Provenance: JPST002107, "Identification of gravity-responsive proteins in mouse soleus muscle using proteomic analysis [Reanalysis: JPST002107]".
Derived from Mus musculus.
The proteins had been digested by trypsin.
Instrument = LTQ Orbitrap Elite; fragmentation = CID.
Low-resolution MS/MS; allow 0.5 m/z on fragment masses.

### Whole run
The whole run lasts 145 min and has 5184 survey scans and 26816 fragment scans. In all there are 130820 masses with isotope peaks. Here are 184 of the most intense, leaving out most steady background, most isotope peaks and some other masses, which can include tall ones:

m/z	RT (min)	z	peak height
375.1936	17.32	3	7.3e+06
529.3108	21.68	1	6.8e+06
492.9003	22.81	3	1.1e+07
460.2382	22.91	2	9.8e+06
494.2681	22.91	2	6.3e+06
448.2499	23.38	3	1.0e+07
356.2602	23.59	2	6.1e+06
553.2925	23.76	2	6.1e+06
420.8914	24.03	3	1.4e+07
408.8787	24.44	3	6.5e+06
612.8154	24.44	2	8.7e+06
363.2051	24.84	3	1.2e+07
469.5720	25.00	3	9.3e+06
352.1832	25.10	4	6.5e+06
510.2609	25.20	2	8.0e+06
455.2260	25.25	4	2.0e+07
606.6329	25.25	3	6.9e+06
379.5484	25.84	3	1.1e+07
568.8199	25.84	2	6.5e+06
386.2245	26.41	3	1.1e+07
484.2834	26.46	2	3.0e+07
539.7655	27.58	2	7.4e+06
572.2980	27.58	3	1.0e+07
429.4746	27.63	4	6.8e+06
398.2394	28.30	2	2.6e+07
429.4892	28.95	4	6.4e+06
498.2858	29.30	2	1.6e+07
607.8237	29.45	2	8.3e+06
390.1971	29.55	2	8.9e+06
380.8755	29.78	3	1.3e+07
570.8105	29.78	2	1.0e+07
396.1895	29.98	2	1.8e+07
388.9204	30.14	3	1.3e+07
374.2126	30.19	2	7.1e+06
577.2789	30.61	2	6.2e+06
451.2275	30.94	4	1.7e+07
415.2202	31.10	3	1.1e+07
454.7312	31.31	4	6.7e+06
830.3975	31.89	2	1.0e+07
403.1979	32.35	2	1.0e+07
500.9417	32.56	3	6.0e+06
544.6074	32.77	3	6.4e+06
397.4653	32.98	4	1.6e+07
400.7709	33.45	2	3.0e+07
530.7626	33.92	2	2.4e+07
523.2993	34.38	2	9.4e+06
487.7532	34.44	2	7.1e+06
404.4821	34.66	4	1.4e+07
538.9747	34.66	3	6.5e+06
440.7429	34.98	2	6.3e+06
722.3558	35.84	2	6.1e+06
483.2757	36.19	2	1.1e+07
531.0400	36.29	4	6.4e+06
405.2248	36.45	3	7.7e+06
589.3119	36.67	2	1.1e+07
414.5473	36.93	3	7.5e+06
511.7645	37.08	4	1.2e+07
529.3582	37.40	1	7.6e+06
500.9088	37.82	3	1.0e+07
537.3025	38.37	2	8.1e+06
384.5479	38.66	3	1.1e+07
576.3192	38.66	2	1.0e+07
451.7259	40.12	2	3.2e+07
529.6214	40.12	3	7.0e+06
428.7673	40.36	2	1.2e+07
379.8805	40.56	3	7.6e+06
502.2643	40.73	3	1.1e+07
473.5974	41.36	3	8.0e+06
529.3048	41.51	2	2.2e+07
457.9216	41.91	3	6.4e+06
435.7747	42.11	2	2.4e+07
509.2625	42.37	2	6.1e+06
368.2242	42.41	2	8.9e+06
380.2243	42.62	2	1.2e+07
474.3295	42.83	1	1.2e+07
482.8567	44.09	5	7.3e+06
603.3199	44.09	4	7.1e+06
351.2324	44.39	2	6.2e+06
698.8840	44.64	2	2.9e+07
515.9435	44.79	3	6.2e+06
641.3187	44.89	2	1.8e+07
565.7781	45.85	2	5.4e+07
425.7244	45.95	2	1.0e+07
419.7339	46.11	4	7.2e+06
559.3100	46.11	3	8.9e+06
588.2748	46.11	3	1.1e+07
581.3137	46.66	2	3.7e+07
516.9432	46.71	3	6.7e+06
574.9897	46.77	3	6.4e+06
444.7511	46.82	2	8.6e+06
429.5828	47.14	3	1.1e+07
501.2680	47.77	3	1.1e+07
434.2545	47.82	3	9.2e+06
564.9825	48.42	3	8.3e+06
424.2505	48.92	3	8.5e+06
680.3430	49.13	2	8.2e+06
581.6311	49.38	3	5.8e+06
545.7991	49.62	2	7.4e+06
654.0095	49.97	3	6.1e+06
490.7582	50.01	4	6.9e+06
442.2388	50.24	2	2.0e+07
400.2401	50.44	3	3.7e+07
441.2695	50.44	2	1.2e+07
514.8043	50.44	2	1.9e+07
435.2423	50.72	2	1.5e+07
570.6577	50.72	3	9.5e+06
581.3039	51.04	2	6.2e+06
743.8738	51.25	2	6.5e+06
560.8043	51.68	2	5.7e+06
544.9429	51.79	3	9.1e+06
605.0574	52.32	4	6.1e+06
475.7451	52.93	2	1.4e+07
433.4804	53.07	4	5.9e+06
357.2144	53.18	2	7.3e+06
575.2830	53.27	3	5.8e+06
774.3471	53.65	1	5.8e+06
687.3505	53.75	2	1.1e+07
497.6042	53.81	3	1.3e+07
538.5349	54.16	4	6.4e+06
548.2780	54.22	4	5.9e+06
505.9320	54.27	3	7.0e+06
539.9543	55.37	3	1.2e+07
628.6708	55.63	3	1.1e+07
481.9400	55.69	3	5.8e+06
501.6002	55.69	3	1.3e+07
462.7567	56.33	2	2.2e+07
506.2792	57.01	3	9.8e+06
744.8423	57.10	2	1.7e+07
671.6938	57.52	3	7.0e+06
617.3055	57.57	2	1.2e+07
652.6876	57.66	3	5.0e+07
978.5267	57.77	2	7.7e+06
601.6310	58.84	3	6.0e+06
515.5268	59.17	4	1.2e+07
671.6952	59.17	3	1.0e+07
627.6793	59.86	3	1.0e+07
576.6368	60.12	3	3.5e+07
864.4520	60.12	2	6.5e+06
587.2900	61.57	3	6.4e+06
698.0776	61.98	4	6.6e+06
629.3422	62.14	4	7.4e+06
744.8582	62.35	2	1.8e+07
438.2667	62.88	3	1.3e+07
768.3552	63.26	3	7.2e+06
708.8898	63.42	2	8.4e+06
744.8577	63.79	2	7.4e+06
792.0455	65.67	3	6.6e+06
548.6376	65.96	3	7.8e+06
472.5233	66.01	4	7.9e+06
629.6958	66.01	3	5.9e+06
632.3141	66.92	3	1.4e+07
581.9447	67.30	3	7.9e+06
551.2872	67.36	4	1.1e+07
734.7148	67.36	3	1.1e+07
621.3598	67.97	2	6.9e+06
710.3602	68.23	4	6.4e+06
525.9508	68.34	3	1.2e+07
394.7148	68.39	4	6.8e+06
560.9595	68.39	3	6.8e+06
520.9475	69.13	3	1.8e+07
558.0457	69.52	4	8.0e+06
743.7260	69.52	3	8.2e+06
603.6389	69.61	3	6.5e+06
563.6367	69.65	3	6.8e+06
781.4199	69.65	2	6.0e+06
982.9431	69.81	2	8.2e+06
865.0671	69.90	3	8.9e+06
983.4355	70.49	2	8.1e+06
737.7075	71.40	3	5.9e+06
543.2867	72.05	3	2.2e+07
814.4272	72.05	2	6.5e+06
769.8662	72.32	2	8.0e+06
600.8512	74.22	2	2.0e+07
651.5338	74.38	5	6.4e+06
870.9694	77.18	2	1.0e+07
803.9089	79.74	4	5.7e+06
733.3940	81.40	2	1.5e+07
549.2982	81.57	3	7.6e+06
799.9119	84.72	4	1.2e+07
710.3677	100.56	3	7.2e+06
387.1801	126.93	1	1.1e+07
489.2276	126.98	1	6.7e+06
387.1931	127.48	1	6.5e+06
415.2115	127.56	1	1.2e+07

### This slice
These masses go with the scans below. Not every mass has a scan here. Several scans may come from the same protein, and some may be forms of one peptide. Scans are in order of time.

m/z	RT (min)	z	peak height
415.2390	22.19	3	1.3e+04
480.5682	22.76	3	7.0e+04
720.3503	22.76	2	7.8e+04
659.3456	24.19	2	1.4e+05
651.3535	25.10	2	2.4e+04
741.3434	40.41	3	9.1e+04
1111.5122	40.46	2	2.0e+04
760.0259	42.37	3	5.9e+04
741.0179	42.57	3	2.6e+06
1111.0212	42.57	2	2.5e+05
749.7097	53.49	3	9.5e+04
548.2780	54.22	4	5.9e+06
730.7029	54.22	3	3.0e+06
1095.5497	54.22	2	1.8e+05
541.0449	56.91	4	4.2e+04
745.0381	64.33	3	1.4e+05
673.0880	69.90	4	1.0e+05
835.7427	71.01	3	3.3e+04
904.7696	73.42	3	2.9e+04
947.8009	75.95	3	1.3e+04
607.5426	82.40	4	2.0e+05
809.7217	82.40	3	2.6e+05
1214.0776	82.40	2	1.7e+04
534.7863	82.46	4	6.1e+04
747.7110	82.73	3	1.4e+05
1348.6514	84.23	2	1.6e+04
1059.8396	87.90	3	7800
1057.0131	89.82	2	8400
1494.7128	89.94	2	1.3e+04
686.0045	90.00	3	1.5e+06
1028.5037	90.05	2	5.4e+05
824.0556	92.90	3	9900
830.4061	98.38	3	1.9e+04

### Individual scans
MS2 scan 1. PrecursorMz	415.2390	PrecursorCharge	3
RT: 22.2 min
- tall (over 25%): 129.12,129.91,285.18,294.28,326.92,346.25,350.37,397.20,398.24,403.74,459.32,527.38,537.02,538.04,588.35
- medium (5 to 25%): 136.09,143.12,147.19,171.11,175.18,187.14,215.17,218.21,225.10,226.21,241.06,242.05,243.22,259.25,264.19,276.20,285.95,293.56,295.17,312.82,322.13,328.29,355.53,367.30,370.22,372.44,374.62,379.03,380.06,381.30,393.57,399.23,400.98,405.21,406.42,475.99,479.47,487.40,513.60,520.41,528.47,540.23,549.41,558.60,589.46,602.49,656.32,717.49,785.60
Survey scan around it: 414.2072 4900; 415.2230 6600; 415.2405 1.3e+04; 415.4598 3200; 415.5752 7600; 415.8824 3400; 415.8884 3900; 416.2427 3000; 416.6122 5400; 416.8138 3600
Assignments:
* 129.12 = a1 or y1-18
* 143.12 = b2^2
* 147.19 = y1
* 218.21 = y2
* 264.19 = b4^2
* 285.18 = b2
* 346.25 = y3
* 370.22 = a3
* 398.24 = b3
* 399.23 = b3 isotope
* 459.32 = y4
* 527.38 = b4
* 528.47 = b4 isotope
* 549.41 = b9^2
* 588.35 = y5
* 656.32 = b5
* 717.49 = y6
Candidates: {"RQLEEEIKAK": "confident"}
Protein: Myosin-1 (Myh1, Q5SX40)

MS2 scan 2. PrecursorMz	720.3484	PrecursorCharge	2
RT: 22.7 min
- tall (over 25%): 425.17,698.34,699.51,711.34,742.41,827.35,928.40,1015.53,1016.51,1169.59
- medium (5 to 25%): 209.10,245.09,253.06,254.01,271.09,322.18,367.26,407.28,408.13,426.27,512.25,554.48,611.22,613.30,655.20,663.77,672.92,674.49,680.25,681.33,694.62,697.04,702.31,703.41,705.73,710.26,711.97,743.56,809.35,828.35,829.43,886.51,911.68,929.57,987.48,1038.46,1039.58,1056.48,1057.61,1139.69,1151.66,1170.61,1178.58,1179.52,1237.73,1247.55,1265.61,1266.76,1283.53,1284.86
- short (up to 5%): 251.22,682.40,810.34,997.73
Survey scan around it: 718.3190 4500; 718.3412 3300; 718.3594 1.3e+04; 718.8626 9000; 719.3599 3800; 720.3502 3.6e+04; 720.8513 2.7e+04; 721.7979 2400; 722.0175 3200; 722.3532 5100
Assignments:
* 245.09 = y2-17
* 253.06 = b2-18
* 254.01 = b2-17
* 271.09 = b2
* 367.26 = b3-17
* 407.28 = y3-18
* 408.13 = y3-17
* 425.17 = y3
* 426.27 = y3 isotope
* 512.25 = b4
* 611.22 = y5
* 613.30 = b5
* 680.25 = y6-18
* 681.33 = y6-17
* 682.40 = y6-17 isotope
* 698.34 = y6
* 699.51 = y6 isotope
* 711.34 = parent-18^2
* 742.41 = b6
* 743.56 = b6 isotope
* 809.35 = y7-18
* 827.35 = y7
* 828.35 = y7 isotope
* 829.43 = b7
* 886.51 = b8
* 928.40 = y8
* 929.57 = y8 isotope
* 987.48 = a9
* 1015.53 = b9
* 1016.51 = b9 isotope
* 1038.46 = y9-18
* 1056.48 = y9
* 1057.61 = y9 isotope
* 1151.66 = y10-18
* 1169.59 = y10
* 1170.61 = y10 isotope
* 1178.58 = b10
* 1179.52 = b10 isotope
* 1247.55 = b11-18
* 1265.61 = b11
* 1266.76 = b11 isotope
Candidates: {"(cam)-GRLQTESGEYSR": "fairly confident"}
Protein: Myosin-1 (Myh1, Q5SX40)

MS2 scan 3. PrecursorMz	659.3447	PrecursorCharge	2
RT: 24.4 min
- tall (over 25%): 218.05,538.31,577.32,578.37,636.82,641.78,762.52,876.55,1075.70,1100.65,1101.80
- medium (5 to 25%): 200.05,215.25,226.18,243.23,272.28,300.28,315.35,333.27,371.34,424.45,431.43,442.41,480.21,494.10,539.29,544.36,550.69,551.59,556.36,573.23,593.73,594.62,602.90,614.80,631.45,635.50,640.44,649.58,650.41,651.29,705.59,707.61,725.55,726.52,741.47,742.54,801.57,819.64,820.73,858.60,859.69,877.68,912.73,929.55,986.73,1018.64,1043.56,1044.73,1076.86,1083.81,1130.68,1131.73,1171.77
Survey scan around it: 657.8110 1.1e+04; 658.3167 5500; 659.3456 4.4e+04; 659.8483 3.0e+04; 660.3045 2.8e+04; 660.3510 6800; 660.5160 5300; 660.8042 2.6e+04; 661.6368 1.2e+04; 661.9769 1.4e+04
Assignments:
* 215.25 = a2
* 218.05 = y2
* 226.18 = b2-17
* 243.23 = b2
* 315.35 = y3-18
* 333.27 = y3
* 371.34 = b6^2
* 424.45 = b4-18
* 442.41 = b4
* 480.21 = y4
* 538.31 = b5-18 or y9^2
* 556.36 = b5
* 577.32 = y5
* 578.37 = y5 isotope
* 602.90 = y10^2
* 741.47 = b6
* 742.54 = b6 isotope
* 762.52 = y6
* 876.55 = y7
* 877.68 = y7 isotope
* 986.73 = y8-18
* 1075.70 = y9
* 1076.86 = y9 isotope
* 1100.65 = b9
* 1101.80 = b9 isotope
* 1171.77 = b10
Candidates: {"IEAQNK(cam)PFDAK": "leaning"}
Protein: Myosin-1 (Myh1, Q5SX40) (or a close relative), if the peptide is right

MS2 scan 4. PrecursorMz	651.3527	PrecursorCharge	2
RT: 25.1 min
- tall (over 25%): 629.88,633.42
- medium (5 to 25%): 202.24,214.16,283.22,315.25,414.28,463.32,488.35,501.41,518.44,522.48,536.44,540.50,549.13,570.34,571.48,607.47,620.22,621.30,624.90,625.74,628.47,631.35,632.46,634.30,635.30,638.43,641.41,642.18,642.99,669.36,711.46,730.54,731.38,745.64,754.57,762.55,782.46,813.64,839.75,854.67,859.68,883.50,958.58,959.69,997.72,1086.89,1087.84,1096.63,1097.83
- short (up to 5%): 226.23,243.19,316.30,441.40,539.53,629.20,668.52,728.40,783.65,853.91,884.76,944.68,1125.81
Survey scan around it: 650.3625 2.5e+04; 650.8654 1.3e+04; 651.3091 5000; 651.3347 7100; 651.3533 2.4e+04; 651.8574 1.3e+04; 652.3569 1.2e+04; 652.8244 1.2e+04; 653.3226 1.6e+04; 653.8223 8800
Assignments:
* 202.24 = b2
* 315.25 = y3
* 463.32 = b4
* 540.50 = y5
* 642.18 = parent-18^2
* 711.46 = y6
* 762.55 = b6
Candidates: {"SNNFQK(carb)PKPAK": "doubtful"}
Protein: Myosin-1 (Myh1, Q5SX40) (or a close relative), if the peptide is right

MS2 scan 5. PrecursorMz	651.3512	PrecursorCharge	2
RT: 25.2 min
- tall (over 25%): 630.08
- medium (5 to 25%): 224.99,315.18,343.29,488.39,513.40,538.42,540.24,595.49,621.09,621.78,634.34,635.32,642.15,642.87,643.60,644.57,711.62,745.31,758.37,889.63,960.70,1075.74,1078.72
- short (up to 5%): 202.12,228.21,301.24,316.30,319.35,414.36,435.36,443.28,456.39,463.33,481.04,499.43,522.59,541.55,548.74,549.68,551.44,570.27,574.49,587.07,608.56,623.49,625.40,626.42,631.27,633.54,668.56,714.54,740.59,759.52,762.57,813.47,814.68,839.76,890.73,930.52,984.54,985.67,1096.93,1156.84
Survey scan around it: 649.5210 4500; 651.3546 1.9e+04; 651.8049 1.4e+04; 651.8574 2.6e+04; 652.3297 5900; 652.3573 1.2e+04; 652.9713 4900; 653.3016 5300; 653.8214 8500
Assignments:
* 202.12 = b2
* 315.18 = y3
* 443.28 = y4
* 463.33 = b4
* 540.24 = y5
* 745.31 = b6-17
Candidates: {"SNNFQK(carb)PKPAK": "leaning"}
Protein: Myosin-1 (Myh1, Q5SX40) (or a close relative), if the peptide is right

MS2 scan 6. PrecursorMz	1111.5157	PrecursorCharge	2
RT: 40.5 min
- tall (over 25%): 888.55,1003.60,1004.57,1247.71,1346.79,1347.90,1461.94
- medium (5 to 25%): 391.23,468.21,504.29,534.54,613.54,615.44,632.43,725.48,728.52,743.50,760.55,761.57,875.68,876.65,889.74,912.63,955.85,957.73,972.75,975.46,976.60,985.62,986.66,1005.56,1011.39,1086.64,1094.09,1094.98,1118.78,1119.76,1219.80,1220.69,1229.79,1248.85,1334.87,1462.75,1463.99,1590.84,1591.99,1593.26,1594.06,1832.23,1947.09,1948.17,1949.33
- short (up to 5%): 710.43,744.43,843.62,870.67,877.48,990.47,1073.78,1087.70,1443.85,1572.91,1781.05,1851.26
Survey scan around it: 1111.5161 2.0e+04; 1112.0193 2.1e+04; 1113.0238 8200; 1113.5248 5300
Assignments:
* 391.23 = y3
* 504.29 = y4
* 613.54 = b6-17
* 632.43 = y5
* 743.50 = b7-18 or y6-17
* 760.55 = y6
* 761.57 = b7
* 870.67 = y7-18
* 876.65 = b8
* 877.48 = b8 isotope
* 888.55 = y7
* 889.74 = y7 isotope
* 957.73 = b9-18
* 975.46 = b9
* 976.60 = b9 isotope
* 985.62 = y8-18
* 1003.60 = y8
* 1004.57 = y8 isotope
* 1086.64 = b10-18
* 1118.78 = y9
* 1219.80 = b11
* 1220.69 = b11 isotope
* 1229.79 = y10-18
* 1247.71 = y10
* 1248.85 = y10 isotope
* 1334.87 = b12
* 1346.79 = y11
* 1347.90 = y11 isotope
* 1443.85 = y12-18
* 1461.94 = y12
* 1572.91 = b14-18
* 1590.84 = b14
* 1781.05 = y15
* 1947.09 = b17
* 1948.17 = b17 isotope
Candidates: {"LAQESTMDVEN(deam)DKQQLDEK": "confident"}
Protein: Myosin-1 (Myh1, Q5SX40)

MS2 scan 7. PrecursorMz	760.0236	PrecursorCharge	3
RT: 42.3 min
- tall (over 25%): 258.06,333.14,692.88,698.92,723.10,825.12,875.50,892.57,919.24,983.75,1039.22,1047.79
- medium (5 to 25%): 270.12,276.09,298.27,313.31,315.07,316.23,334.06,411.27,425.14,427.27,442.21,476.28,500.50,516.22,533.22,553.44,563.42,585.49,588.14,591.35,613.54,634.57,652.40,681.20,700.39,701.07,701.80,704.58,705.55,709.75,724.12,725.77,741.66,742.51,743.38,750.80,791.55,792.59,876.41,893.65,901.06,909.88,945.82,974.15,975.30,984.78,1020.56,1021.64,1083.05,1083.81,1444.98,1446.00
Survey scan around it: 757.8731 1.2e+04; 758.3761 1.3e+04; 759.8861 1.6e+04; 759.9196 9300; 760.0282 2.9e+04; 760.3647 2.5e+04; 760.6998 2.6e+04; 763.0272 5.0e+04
Assignments:
* 258.06 = y2-18
* 276.09 = y2
* 313.31 = b3
* 425.14 = b4-17
* 442.21 = b4
* 588.14 = y9^2
* 652.40 = y10^2
* 692.88 = y11-18^2 or y17-18^3
* 698.92 = y17^3
* 701.80 = y11^2
* 825.12 = y13^2
* 875.50 = y14^2
* 909.88 = y15-18^2
* 919.24 = y15^2
* 975.30 = b9
* 983.75 = y16^2
* 1047.79 = y17^2
* 1083.05 = y18^2
Candidates: {"LAQESTMDVENDK(cam)QQLDEK": "tentative", "LAQESTMDVENDKQQLDE(cam)K": "doubtful", "LAQESTMDVEND(cam)KQQLDEK": "doubtful", "LAQESTMDVE(cam)NDKQQLDEK": "doubtful"}
The site of the modification is ambiguous.
Protein: Myosin-1 (Myh1, Q5SX40), if the peptide is right

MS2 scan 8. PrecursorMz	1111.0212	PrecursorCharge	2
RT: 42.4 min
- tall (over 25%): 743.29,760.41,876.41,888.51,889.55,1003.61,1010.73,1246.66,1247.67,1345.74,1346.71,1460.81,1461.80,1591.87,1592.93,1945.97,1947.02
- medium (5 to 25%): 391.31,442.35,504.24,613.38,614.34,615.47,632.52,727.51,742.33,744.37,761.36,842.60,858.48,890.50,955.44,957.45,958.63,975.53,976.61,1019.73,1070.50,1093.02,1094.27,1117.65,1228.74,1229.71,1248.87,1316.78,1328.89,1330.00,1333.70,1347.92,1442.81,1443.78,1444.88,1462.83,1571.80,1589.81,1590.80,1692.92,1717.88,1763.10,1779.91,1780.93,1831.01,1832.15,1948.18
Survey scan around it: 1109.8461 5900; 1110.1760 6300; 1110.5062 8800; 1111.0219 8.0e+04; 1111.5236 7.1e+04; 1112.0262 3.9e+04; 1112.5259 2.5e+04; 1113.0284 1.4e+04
Against scan 6, this peptide measures about 0.99 Da lighter. Shared peaks include that scan's b8, b9, y3, y4, y5, y6, y7 and y8.
Assignments:
* 391.31 = y3
* 442.35 = b4
* 504.24 = y4
* 613.38 = b6-17
* 614.34 = y5-18
* 632.52 = y5
* 760.41 = y6
* 858.48 = b8-18
* 876.41 = b8
* 888.51 = y7
* 889.55 = y7 isotope
* 957.45 = b9-18
* 975.53 = b9
* 976.61 = b9 isotope
* 1003.61 = y8
* 1117.65 = y9
* 1228.74 = y10-18
* 1229.71 = y10-17
* 1246.66 = y10
* 1247.67 = y10 isotope
* 1333.70 = b12
* 1345.74 = y11
* 1346.71 = y11 isotope
* 1442.81 = y12-18
* 1443.78 = y12-17 or b13-18
* 1460.81 = y12
* 1571.80 = b14-18
* 1589.81 = b14
* 1591.87 = y13
* 1592.93 = y13 isotope
* 1692.92 = y14
* 1717.88 = b15
* 1779.91 = y15
* 1780.93 = y15 isotope
* 1831.01 = b16
* 1832.15 = b16 isotope
* 1945.97 = b17
* 1947.02 = b17 isotope
Candidates: {"LAQESTMDVENDKQQLDEK": "confident"}
Protein: Myosin-1 (Myh1, Q5SX40)

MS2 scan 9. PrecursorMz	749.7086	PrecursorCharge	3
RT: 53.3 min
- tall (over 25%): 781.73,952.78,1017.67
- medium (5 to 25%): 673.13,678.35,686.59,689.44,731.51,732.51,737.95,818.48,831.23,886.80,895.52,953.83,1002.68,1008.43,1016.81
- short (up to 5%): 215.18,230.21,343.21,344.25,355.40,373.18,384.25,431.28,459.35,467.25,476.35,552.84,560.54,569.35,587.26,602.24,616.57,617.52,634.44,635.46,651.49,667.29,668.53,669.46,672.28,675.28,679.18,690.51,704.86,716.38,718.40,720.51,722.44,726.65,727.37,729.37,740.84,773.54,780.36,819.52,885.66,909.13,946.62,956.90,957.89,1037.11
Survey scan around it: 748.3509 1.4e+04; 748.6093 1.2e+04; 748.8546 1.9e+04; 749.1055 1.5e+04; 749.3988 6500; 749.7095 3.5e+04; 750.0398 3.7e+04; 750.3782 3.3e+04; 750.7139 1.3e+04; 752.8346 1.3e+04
Assignments:
* 215.18 = b2
* 344.25 = b3
* 459.35 = b4
* 569.35 = b5-18
* 587.26 = b5
* 651.49 = b11^2
* 689.44 = y5
* 690.51 = y5 isotope
* 737.95 = y11^2
* 773.54 = b7
* 781.73 = y12^2
* 818.48 = y6
* 819.52 = y6 isotope
* 831.23 = y13^2
* 909.13 = b15^2
* 946.62 = y7
* 952.78 = y15^2
* 1008.43 = y16-18^2 or y16-17^2
* 1016.81 = y16^2
* 1037.11 = b17^2
Candidates: {"TLEDQVSELK(cam)TKEEEQQR": "doubtful", "TLEDQVSELKTK(cam)EEEQQR": "doubtful"}
The site of the modification is ambiguous.
Protein: Myosin-1 (Myh1, Q5SX40), if the peptide is right

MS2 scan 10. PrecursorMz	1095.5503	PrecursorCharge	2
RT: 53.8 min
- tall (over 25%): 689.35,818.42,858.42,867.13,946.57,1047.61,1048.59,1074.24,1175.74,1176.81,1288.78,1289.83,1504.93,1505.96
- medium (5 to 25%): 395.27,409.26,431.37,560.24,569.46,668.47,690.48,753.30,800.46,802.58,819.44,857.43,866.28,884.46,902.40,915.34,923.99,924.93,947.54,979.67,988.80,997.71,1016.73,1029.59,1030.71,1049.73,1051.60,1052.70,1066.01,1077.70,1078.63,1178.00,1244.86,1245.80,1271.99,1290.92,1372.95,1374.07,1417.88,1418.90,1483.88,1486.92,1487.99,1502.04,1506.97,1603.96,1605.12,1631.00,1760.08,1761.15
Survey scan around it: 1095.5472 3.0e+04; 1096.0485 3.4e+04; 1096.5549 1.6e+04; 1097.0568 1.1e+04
Assignments:
* 431.37 = y3
* 560.24 = y4
* 569.46 = b5-18
* 668.47 = b6-18
* 689.35 = y5
* 690.48 = y5 isotope
* 800.46 = y6-18
* 802.58 = y13^2
* 818.42 = y6
* 819.44 = y6 isotope
* 884.46 = b8-18
* 902.40 = b8
* 923.99 = y15^2
* 946.57 = y7
* 947.54 = y7 isotope
* 979.67 = y16-18^2
* 988.80 = y16^2
* 997.71 = b9-18
* 1029.59 = y8-18
* 1030.71 = y8-18 isotope
* 1047.61 = y8
* 1048.59 = y8 isotope
* 1175.74 = y9
* 1176.81 = y9 isotope
* 1244.86 = b11
* 1245.80 = b11 isotope
* 1288.78 = y10
* 1289.83 = y10 isotope
* 1372.95 = b12
* 1374.07 = b12 isotope
* 1417.88 = y11
* 1418.90 = y11 isotope
* 1483.88 = b13-18
* 1486.92 = y12-18
* 1502.04 = b13
* 1504.93 = y12
* 1505.96 = y12 isotope
* 1603.96 = y13
* 1605.12 = y13 isotope
* 1631.00 = b14
* 1760.08 = b15
* 1761.15 = b15 isotope
Candidates: {"TLEDQVSELKTKEEEQQR": "confident"}
Protein: Myosin-1 (Myh1, Q5SX40)

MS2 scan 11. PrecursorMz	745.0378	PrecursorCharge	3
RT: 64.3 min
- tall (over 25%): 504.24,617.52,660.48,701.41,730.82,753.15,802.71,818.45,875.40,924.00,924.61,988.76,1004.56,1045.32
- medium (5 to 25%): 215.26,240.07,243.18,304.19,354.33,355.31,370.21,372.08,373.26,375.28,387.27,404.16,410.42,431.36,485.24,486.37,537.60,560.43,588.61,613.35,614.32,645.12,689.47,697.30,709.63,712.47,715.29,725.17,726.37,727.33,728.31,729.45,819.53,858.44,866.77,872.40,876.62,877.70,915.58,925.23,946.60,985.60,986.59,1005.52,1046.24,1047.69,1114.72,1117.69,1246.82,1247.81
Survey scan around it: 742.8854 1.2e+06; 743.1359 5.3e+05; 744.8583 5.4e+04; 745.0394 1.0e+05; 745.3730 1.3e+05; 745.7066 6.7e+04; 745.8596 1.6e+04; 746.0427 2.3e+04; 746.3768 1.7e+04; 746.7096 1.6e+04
Compared with scan 10, the neutral mass is about 43.01 Da heavier. The peaks in common include scan 10's y4, y5, y6, y7, y8, y13^2, y15^2 and y16^2.
Assignments:
* 387.27 = b3
* 431.36 = y3
* 560.43 = y4
* 588.61 = y9^2
* 613.35 = b5-17
* 645.12 = y10^2
* 689.47 = y5
* 697.30 = y17^3
* 709.63 = y11^2
* 712.47 = b6-17
* 729.45 = b6
* 753.15 = y12^2
* 802.71 = y13^2
* 818.45 = y6
* 819.53 = y6 isotope
* 866.77 = y14^2
* 924.00 = y15^2
* 946.60 = y7
* 988.76 = y16^2
* 1045.32 = y17^2
* 1047.69 = y8
Candidates: {"(carb)-TLEDQVSELKTKEEEQQR": "leaning"}
Protein: Myosin-1 (Myh1, Q5SX40), if the peptide is right

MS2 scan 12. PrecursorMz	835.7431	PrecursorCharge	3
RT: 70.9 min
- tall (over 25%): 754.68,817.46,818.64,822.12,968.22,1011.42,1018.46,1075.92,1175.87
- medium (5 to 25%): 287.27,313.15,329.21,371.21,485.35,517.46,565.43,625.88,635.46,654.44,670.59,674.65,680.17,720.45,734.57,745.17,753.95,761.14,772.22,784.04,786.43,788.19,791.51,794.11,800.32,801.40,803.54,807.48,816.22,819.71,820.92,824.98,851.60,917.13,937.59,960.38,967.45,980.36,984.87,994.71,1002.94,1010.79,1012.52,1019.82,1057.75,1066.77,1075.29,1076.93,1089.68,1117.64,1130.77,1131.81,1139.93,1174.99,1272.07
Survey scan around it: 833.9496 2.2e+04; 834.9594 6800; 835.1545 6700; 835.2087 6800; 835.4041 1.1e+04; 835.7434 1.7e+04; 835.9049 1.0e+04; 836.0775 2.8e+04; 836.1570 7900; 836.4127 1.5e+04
Assignments:
* 371.21 = y3-17
* 485.35 = b4
* 517.46 = y4
* 565.43 = b10-18^2 or y9^2
* 674.65 = y17^3
* 680.17 = y11^2 or b12-18^2
* 784.04 = y20^3
* 786.43 = b7-18
* 794.11 = y13^2
* 851.60 = y14^2
* 917.13 = y15^2
* 937.59 = b16^2
* 967.45 = y16^2
* 1011.42 = y17^2
* 1018.46 = b9
* 1075.92 = y18^2
* 1130.77 = y19-18^2
* 1139.93 = y19^2
* 1174.99 = y20^2
Candidates: {"(carb)-LAQESTMDVENDKQQLDEKLK": "fairly confident"}
Protein: Myosin-1 (Myh1, Q5SX40)

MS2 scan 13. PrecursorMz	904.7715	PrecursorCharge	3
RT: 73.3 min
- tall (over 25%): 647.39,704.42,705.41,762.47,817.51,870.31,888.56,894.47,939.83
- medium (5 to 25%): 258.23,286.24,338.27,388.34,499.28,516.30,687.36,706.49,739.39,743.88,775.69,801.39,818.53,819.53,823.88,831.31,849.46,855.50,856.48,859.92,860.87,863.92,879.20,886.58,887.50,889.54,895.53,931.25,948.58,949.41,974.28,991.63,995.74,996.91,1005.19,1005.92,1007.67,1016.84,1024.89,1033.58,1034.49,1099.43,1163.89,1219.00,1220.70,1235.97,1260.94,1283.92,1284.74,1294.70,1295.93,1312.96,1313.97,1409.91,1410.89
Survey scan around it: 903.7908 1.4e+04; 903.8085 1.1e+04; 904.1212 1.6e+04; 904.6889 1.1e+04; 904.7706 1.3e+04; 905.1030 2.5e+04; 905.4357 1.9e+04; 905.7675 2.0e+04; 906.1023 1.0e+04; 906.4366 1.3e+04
Assignments:
* 258.23 = y2-17
* 388.34 = y3
* 499.28 = y4-17
* 516.30 = y4
* 647.39 = y5
* 687.36 = y6-17
* 704.42 = y6
* 705.41 = y6 isotope
* 817.51 = y7
* 818.53 = y7 isotope
* 859.92 = y15^2
* 888.56 = y8
* 889.54 = y8 isotope
* 948.58 = b16^2
* 1005.19 = b17^2
* 1033.58 = b18^2
* 1099.43 = b19^2
* 1283.92 = b22^2
Candidates: {"EFEM(ox)SNLQSKIEDEQALGMQLQK": "confident"}
Protein: Myosin-1 (Myh1, Q5SX40) (or a close relative)

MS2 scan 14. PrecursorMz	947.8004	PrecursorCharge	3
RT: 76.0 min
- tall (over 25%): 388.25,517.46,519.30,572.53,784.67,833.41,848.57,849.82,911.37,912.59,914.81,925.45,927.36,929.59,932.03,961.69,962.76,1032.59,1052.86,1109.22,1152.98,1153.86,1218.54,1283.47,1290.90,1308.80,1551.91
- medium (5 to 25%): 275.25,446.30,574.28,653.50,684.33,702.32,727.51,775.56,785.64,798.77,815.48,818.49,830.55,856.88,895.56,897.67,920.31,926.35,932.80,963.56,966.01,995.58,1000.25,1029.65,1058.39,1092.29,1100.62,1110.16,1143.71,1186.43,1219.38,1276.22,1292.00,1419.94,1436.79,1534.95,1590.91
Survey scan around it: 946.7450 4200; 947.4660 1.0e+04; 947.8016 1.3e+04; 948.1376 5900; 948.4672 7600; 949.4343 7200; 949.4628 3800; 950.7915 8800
Assignments:
* 275.25 = y2
* 388.25 = b3-18
* 519.30 = b4-18
* 830.55 = y7-18
* 833.41 = b7-18
* 848.57 = y7
* 961.69 = y8
* 962.76 = y8 isotope
* 995.58 = y17^2
* 1032.59 = y9
* 1109.22 = y19^2
* 1143.71 = y10-17 or y20-18^2
* 1152.98 = y20^2
* 1218.54 = y21^2
* 1436.79 = b12
* 1551.91 = b13
Candidates: {"EFEMSNLQSKIEDEQALGM(ox)QLQKK with an M+1 precursor": "leaning", "EFEMSNLQSKIEDEQ(deam)ALGM(ox)QLQKK": "doubtful"}
Deamidation and a 13C precursor both add about 1 Da.
Protein: Myosin-1 (Myh1, Q5SX40) (or a close relative)

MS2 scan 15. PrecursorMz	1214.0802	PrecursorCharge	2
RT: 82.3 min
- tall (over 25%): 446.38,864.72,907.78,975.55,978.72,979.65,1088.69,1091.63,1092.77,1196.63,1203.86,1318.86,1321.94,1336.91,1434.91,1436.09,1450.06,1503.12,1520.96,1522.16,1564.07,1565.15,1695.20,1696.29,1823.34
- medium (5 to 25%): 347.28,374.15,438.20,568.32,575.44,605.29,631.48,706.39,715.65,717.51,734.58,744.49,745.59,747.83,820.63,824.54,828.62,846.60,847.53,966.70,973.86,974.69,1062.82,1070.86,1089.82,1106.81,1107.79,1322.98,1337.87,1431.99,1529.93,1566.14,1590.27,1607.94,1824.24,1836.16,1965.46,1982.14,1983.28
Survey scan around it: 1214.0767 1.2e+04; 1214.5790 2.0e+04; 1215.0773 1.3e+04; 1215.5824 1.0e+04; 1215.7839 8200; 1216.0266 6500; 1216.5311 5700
Assignments:
* 347.28 = y3
* 446.38 = y4
* 575.44 = y5
* 715.65 = b6-18
* 820.63 = y7
* 846.60 = b7-18
* 864.72 = b7
* 907.78 = y8
* 978.72 = y9
* 1088.69 = b9-18
* 1091.63 = y10
* 1092.77 = y10 isotope
* 1106.81 = b9
* 1107.79 = b9 isotope
* 1203.86 = b10-18
* 1318.86 = b11-18
* 1321.94 = y12
* 1322.98 = y12 isotope
* 1336.91 = b11
* 1337.87 = b11 isotope
* 1431.99 = b12-18
* 1434.91 = y13
* 1436.09 = y13 isotope
* 1450.06 = b12
* 1520.96 = b13
* 1522.16 = b13 isotope
* 1564.07 = y14
* 1565.15 = y14 isotope
* 1607.94 = b14
* 1695.20 = y15
* 1696.29 = y15 isotope
* 1823.34 = y16
* 1824.24 = y16 isotope
* 1836.16 = b16-17
* 1982.14 = b17
* 1983.28 = b17 isotope
Candidates: {"EKSEMKMEIDDLASNMEVISK": "confident"}
Protein: Myosin-1 (Myh1, Q5SX40)

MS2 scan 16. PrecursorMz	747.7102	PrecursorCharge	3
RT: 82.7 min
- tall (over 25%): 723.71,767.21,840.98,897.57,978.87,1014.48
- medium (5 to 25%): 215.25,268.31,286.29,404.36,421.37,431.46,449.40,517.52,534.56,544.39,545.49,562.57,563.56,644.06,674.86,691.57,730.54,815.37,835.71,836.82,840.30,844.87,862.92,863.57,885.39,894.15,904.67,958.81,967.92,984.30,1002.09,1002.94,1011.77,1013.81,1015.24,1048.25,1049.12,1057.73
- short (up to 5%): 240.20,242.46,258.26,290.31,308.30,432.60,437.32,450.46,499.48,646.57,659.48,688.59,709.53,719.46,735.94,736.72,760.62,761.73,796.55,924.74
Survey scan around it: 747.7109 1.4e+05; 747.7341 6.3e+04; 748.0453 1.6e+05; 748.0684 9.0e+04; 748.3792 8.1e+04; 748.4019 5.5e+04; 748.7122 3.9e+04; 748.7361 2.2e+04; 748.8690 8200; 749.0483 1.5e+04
Assignments:
* 215.25 = b2
* 258.26 = a3
* 268.31 = b3-18
* 286.29 = b3
* 421.37 = a4
* 431.46 = b4-18
* 432.60 = b4-18 isotope
* 449.40 = b4
* 450.46 = b4 isotope
* 517.52 = y11^2
* 544.39 = b5-18 or y12-17^2
* 562.57 = b5
* 563.56 = b5 isotope
* 659.48 = y15^2
* 691.57 = b6-18
* 709.53 = b6
* 723.71 = y17^2
* 767.21 = y18^2
* 796.55 = b7
* 904.67 = y10
* 924.74 = b9
* 978.87 = y21^2
* 1014.48 = y22^2
* 1048.25 = b23^2
Candidates: {"TLAYLFSGAAAAAEAESGGGGGK(cam)K": "doubtful", "TLAYLFSGAAAAAEAE(cam)SGGGGGKK": "doubtful"}
The site of the modification is ambiguous.
Protein: Myosin-1 (Myh1, Q5SX40), if the peptide is right

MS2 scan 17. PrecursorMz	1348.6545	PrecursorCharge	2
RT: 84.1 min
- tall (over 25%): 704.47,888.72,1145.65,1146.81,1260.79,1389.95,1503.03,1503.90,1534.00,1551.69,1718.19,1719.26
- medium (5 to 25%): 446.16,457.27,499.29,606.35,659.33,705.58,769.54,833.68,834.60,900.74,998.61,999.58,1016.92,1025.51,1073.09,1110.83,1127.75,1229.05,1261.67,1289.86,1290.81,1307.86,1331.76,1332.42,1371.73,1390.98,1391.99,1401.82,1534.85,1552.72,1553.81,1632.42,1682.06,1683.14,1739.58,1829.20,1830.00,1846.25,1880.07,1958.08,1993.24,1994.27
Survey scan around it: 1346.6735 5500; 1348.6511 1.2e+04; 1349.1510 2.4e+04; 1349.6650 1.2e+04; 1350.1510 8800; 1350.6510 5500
Assignments:
* 606.35 = b5-18
* 704.47 = y6
* 705.58 = y6 isotope
* 833.68 = b7-18
* 888.72 = y8
* 998.61 = y9-18
* 1016.92 = y9
* 1127.75 = y10-18
* 1145.65 = y10
* 1146.81 = y10 isotope
* 1260.79 = y11
* 1261.67 = y11 isotope
* 1289.86 = b11-18
* 1307.86 = b11
* 1371.73 = y12-18
* 1389.95 = y12
* 1390.98 = y12 isotope
* 1503.03 = y13
* 1503.90 = y13 isotope
* 1534.00 = b13-18
* 1551.69 = b13
* 1552.72 = b13 isotope
* 1718.19 = y15
* 1719.26 = y15 isotope
* 1829.20 = y16-17
* 1846.25 = y16
* 1880.07 = b16
* 1993.24 = b17
Candidates: {"EFEMSNLQSKIEDEQALGMQLQK": "confident"}
Protein: Myosin-1 (Myh1, Q5SX40) (or a close relative)

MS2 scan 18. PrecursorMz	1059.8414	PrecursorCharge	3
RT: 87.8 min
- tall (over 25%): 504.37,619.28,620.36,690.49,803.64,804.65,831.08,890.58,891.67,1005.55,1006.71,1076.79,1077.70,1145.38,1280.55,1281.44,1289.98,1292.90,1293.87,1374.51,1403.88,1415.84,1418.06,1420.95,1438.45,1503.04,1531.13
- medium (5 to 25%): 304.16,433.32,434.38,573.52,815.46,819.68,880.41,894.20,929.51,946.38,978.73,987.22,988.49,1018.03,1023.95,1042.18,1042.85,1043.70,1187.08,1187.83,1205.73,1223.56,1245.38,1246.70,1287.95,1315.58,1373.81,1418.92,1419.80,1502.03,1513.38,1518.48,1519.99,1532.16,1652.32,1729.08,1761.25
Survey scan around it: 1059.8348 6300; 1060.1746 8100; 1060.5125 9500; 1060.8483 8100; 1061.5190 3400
Assignments:
* 304.16 = y2
* 433.32 = y3
* 504.37 = y4
* 619.28 = y5
* 620.36 = y5 isotope
* 690.49 = y6 or b6
* 803.64 = y7
* 804.65 = y7 isotope
* 819.68 = b7
* 890.58 = y8
* 891.67 = y8 isotope
* 987.22 = b17^2
* 1005.55 = y9
* 1006.71 = y9 isotope
* 1042.85 = b18-18^2
* 1076.79 = y10
* 1077.70 = y10 isotope
* 1187.83 = y11-18
* 1205.73 = y11
* 1280.55 = b23^2
* 1289.98 = b11
* 1292.90 = y12
* 1293.87 = y12 isotope
* 1374.51 = y24^2
* 1418.06 = b12
* 1418.92 = b12 isotope
* 1420.95 = y13
* 1519.99 = y14
* 1531.13 = b13
* 1532.16 = b13 isotope
* 1761.25 = y16
Candidates: {"M(ox)VALMQEKNDLQLQVQSEADSLADAEER": "tentative", "MVALM(ox)QEKNDLQLQVQSEADSLADAEER": "tentative"}
The site of the modification is ambiguous.
Protein: Myosin-1 (Myh1, Q5SX40)

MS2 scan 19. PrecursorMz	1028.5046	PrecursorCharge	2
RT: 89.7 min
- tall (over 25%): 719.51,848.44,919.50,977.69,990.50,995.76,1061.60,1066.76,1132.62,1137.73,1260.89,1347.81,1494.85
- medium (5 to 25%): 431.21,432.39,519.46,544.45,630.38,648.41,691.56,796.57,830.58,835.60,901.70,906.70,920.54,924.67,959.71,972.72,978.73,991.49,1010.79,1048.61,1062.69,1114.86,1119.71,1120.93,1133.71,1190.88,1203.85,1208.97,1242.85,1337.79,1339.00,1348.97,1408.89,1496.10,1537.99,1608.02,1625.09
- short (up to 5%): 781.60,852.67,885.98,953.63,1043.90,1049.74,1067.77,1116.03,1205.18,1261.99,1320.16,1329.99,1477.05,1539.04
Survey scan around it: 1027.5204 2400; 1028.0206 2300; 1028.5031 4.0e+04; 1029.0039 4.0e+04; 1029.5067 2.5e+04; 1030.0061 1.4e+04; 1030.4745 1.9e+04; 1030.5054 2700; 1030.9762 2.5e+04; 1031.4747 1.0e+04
Assignments:
* 431.21 = b4-18
* 432.39 = y6
* 519.46 = y7
* 544.45 = b5-18
* 630.38 = y8-18
* 648.41 = y8
* 691.56 = b6-18
* 719.51 = y9
* 796.57 = b7
* 830.58 = y10-18
* 835.60 = b8-18
* 848.44 = y10
* 885.98 = y20^2
* 901.70 = y11-18
* 906.70 = b9-18
* 919.50 = y11
* 920.54 = y11 isotope
* 924.67 = b9
* 972.72 = y12-18
* 977.69 = b10-18
* 978.73 = b10-18 isotope
* 990.50 = y12
* 991.49 = y12 isotope
* 995.76 = b10
* 1048.61 = b11-18
* 1049.74 = b11-18 isotope
* 1061.60 = y13
* 1062.69 = y13 isotope
* 1066.76 = b11
* 1067.77 = b11 isotope
* 1114.86 = y14-18
* 1116.03 = y14-18 isotope
* 1119.71 = b12-18
* 1132.62 = y14
* 1133.71 = y14 isotope
* 1137.73 = b12
* 1190.88 = b13-18
* 1203.85 = y15
* 1208.97 = b13
* 1242.85 = y16-18
* 1260.89 = y16
* 1261.99 = y16 isotope
* 1337.79 = b14
* 1347.81 = y17
* 1348.97 = y17 isotope
* 1408.89 = b15
* 1494.85 = y18
* 1537.99 = b16
* 1539.04 = b16 isotope
* 1608.02 = y19
* 1625.09 = b17
Candidates: {"TLAYLFSGAAAAAEAESGGGGGK": "confident"}
Protein: Myosin-1 (Myh1, Q5SX40)

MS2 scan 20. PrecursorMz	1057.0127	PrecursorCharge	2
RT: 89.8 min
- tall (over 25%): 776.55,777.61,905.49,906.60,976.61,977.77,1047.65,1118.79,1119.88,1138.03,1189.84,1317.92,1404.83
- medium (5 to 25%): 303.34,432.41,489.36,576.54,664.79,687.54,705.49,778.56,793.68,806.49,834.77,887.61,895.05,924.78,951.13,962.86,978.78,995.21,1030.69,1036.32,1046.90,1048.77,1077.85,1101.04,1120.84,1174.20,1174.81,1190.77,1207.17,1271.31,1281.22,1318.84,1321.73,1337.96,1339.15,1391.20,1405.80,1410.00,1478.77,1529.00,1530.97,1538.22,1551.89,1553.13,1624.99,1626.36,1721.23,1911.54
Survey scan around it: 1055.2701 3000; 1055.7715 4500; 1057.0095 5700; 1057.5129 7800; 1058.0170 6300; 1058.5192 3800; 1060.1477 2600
Assignments: no assignments
Candidates: unknown

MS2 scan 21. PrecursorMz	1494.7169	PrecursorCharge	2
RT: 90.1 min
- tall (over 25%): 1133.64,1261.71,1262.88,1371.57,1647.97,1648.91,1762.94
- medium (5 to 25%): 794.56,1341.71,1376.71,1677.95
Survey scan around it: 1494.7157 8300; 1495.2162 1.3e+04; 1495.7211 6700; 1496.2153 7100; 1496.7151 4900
Assignments:
* 794.56 = b7-17
* 1261.71 = y10
* 1262.88 = y10 isotope
* 1341.71 = b12
* 1376.71 = y11
* 1647.97 = y14
* 1648.91 = y14 isotope
* 1762.94 = y15
Candidates: {"NDLQLQVQSEADSLADAEERC(cam)DQLIK": "tentative"}
Protein: Myosin-1 (Myh1, Q5SX40), if the peptide is right

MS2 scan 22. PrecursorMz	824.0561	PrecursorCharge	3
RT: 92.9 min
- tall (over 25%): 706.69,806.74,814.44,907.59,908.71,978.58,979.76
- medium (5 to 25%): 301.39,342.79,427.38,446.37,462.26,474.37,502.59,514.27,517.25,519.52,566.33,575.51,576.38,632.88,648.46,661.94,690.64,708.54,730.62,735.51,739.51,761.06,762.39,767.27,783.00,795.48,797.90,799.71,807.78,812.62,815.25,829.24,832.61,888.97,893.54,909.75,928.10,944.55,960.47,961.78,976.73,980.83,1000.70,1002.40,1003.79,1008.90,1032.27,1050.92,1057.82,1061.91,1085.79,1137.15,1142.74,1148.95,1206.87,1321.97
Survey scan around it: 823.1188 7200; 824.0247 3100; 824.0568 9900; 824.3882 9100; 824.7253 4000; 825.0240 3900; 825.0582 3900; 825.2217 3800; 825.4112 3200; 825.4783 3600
Relative to scan 15, the neutral mass is about 43.00 Da heavier. Recurring here: that scan's y4, y5, y9 and y12.
Assignments:
* 301.39 = b2
* 446.37 = y4
* 517.25 = b4
* 575.51 = y5
* 632.88 = b10^2 or b16^3
* 648.46 = b5
* 690.64 = b11^2
* 706.69 = y6
* 907.59 = y8 or b7
* 978.58 = y9
* 979.76 = y9 isotope
* 1085.79 = y19^2
* 1206.87 = y11
* 1321.97 = y12
Candidates: {"(carb)-EKSEMKMEIDDLASNMEVISK": "tentative", "EK(carb)SEMKMEIDDLASNMEVISK": "doubtful", "EKSEMK(carb)MEIDDLASNMEVISK": "doubtful"}
The site of the modification is ambiguous.
Protein: Myosin-1 (Myh1, Q5SX40)

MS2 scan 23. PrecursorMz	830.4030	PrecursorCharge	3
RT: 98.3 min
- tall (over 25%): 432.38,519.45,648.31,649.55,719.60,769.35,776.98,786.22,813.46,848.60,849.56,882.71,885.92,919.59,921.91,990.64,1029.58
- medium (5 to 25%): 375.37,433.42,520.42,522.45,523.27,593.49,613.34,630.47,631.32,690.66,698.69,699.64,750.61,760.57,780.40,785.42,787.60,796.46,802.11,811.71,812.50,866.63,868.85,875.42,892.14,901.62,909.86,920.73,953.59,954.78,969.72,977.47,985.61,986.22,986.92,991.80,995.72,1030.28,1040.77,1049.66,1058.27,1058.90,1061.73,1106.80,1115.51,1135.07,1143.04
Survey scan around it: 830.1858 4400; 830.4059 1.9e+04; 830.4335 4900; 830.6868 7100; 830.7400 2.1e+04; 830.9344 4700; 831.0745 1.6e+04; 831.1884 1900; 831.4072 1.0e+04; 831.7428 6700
Against scan 19, this peptide measures about 433.19 Da heavier. Shared peaks include scan 19's y6, y7, y8, y10, y11, y12 and y13.
Assignments:
* 375.37 = y5
* 432.38 = y6
* 433.42 = y6 isotope
* 519.45 = y7
* 520.42 = y7 isotope
* 630.47 = b6-18 or y8-18
* 648.31 = y8
* 719.60 = b7 or y9
* 750.61 = b15^2
* 786.22 = b16^2
* 848.60 = y10
* 849.56 = y10 isotope
* 882.71 = b8
* 885.92 = y20^2 or b18^2
* 901.62 = y11-18
* 919.59 = y11
* 920.73 = y11 isotope
* 921.91 = y21^2 or b19^2
* 986.22 = b20^2
* 990.64 = y12
* 991.80 = y12 isotope
* 995.72 = b9
* 1029.58 = b21^2
* 1058.27 = b22^2
* 1061.73 = y13
Candidates: {"SSMKTLAYLFSGAAAAAEAESGGGGGK": "confident"}
Protein: Myosin-1 (Myh1, Q5SX40)

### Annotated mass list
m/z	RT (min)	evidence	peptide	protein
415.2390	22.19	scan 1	RQLEEEIKAK	Myh1
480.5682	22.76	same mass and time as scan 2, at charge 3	(cam)-GRLQTESGEYSR	Myh1
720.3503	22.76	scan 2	(cam)-GRLQTESGEYSR	Myh1
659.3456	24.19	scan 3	IEAQNK(cam)PFDAK (uncertain)	Myh1 (or a close relative), if the peptide is right
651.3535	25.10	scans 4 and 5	SNNFQK(carb)PKPAK (uncertain)	Myh1 (or a close relative), if the peptide is right
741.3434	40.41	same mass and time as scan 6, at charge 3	LAQESTMDVEN(deam)DKQQLDEK	Myh1
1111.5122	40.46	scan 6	LAQESTMDVEN(deam)DKQQLDEK	Myh1
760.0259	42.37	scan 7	LAQESTMDVENDK(cam)QQLDEK (only a guess)	Myh1, if the peptide is right
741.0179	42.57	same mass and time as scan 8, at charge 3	LAQESTMDVENDKQQLDEK	Myh1
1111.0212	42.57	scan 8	LAQESTMDVENDKQQLDEK	Myh1
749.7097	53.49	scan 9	TLEDQVSELK(cam)TKEEEQQR (only a guess)	Myh1, if the peptide is right
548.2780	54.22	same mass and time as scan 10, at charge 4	TLEDQVSELKTKEEEQQR	Myh1
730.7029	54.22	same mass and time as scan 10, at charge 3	TLEDQVSELKTKEEEQQR	Myh1
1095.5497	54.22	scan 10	TLEDQVSELKTKEEEQQR	Myh1
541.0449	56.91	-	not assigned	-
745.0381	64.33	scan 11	(carb)-TLEDQVSELKTKEEEQQR (uncertain)	Myh1, if the peptide is right
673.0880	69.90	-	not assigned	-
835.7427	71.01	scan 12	(carb)-LAQESTMDVENDKQQLDEKLK	Myh1
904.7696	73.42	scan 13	EFEM(ox)SNLQSKIEDEQALGMQLQK	Myh1 (or a close relative)
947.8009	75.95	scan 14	EFEMSNLQSKIEDEQALGM(ox)QLQKK with an M+1 precursor (uncertain)	Myh1 (or a close relative)
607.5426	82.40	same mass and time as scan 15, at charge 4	EKSEMKMEIDDLASNMEVISK	Myh1
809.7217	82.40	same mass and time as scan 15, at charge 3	EKSEMKMEIDDLASNMEVISK	Myh1
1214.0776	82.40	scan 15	EKSEMKMEIDDLASNMEVISK	Myh1
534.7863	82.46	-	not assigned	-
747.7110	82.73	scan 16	TLAYLFSGAAAAAEAESGGGGGK(cam)K (only a guess)	Myh1, if the peptide is right
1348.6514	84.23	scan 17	EFEMSNLQSKIEDEQALGMQLQK	Myh1 (or a close relative)
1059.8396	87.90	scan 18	M(ox)VALMQEKNDLQLQVQSEADSLADAEER (site uncertain)	Myh1
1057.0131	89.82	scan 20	not assigned	-
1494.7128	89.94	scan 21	NDLQLQVQSEADSLADAEERC(cam)DQLIK (uncertain)	Myh1, if the peptide is right
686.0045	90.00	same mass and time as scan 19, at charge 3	TLAYLFSGAAAAAEAESGGGGGK	Myh1
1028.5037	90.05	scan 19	TLAYLFSGAAAAAEAESGGGGGK	Myh1
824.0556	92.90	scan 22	(carb)-EKSEMKMEIDDLASNMEVISK (site uncertain)	Myh1
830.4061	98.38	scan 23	SSMKTLAYLFSGAAAAAEAESGGGGGK	Myh1

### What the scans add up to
- Scans 1, 2, 6, 8, 10, 12, 13, 14, 15, 17, 18, 19, 22 and 23: 11 peptides of Myosin-1 (Myh1, Q5SX40). These scans cover residues 615-641, 884-911, 1068-1088, 1091-1114, 1227-1247, 1258-1275, 1285-1296 and 1324-1333 of its 1942 residues. 2 of the peptides could also come from a close relative. Scans 3, 4, 5, 7, 9, 11, 16 and 21 may belong here too.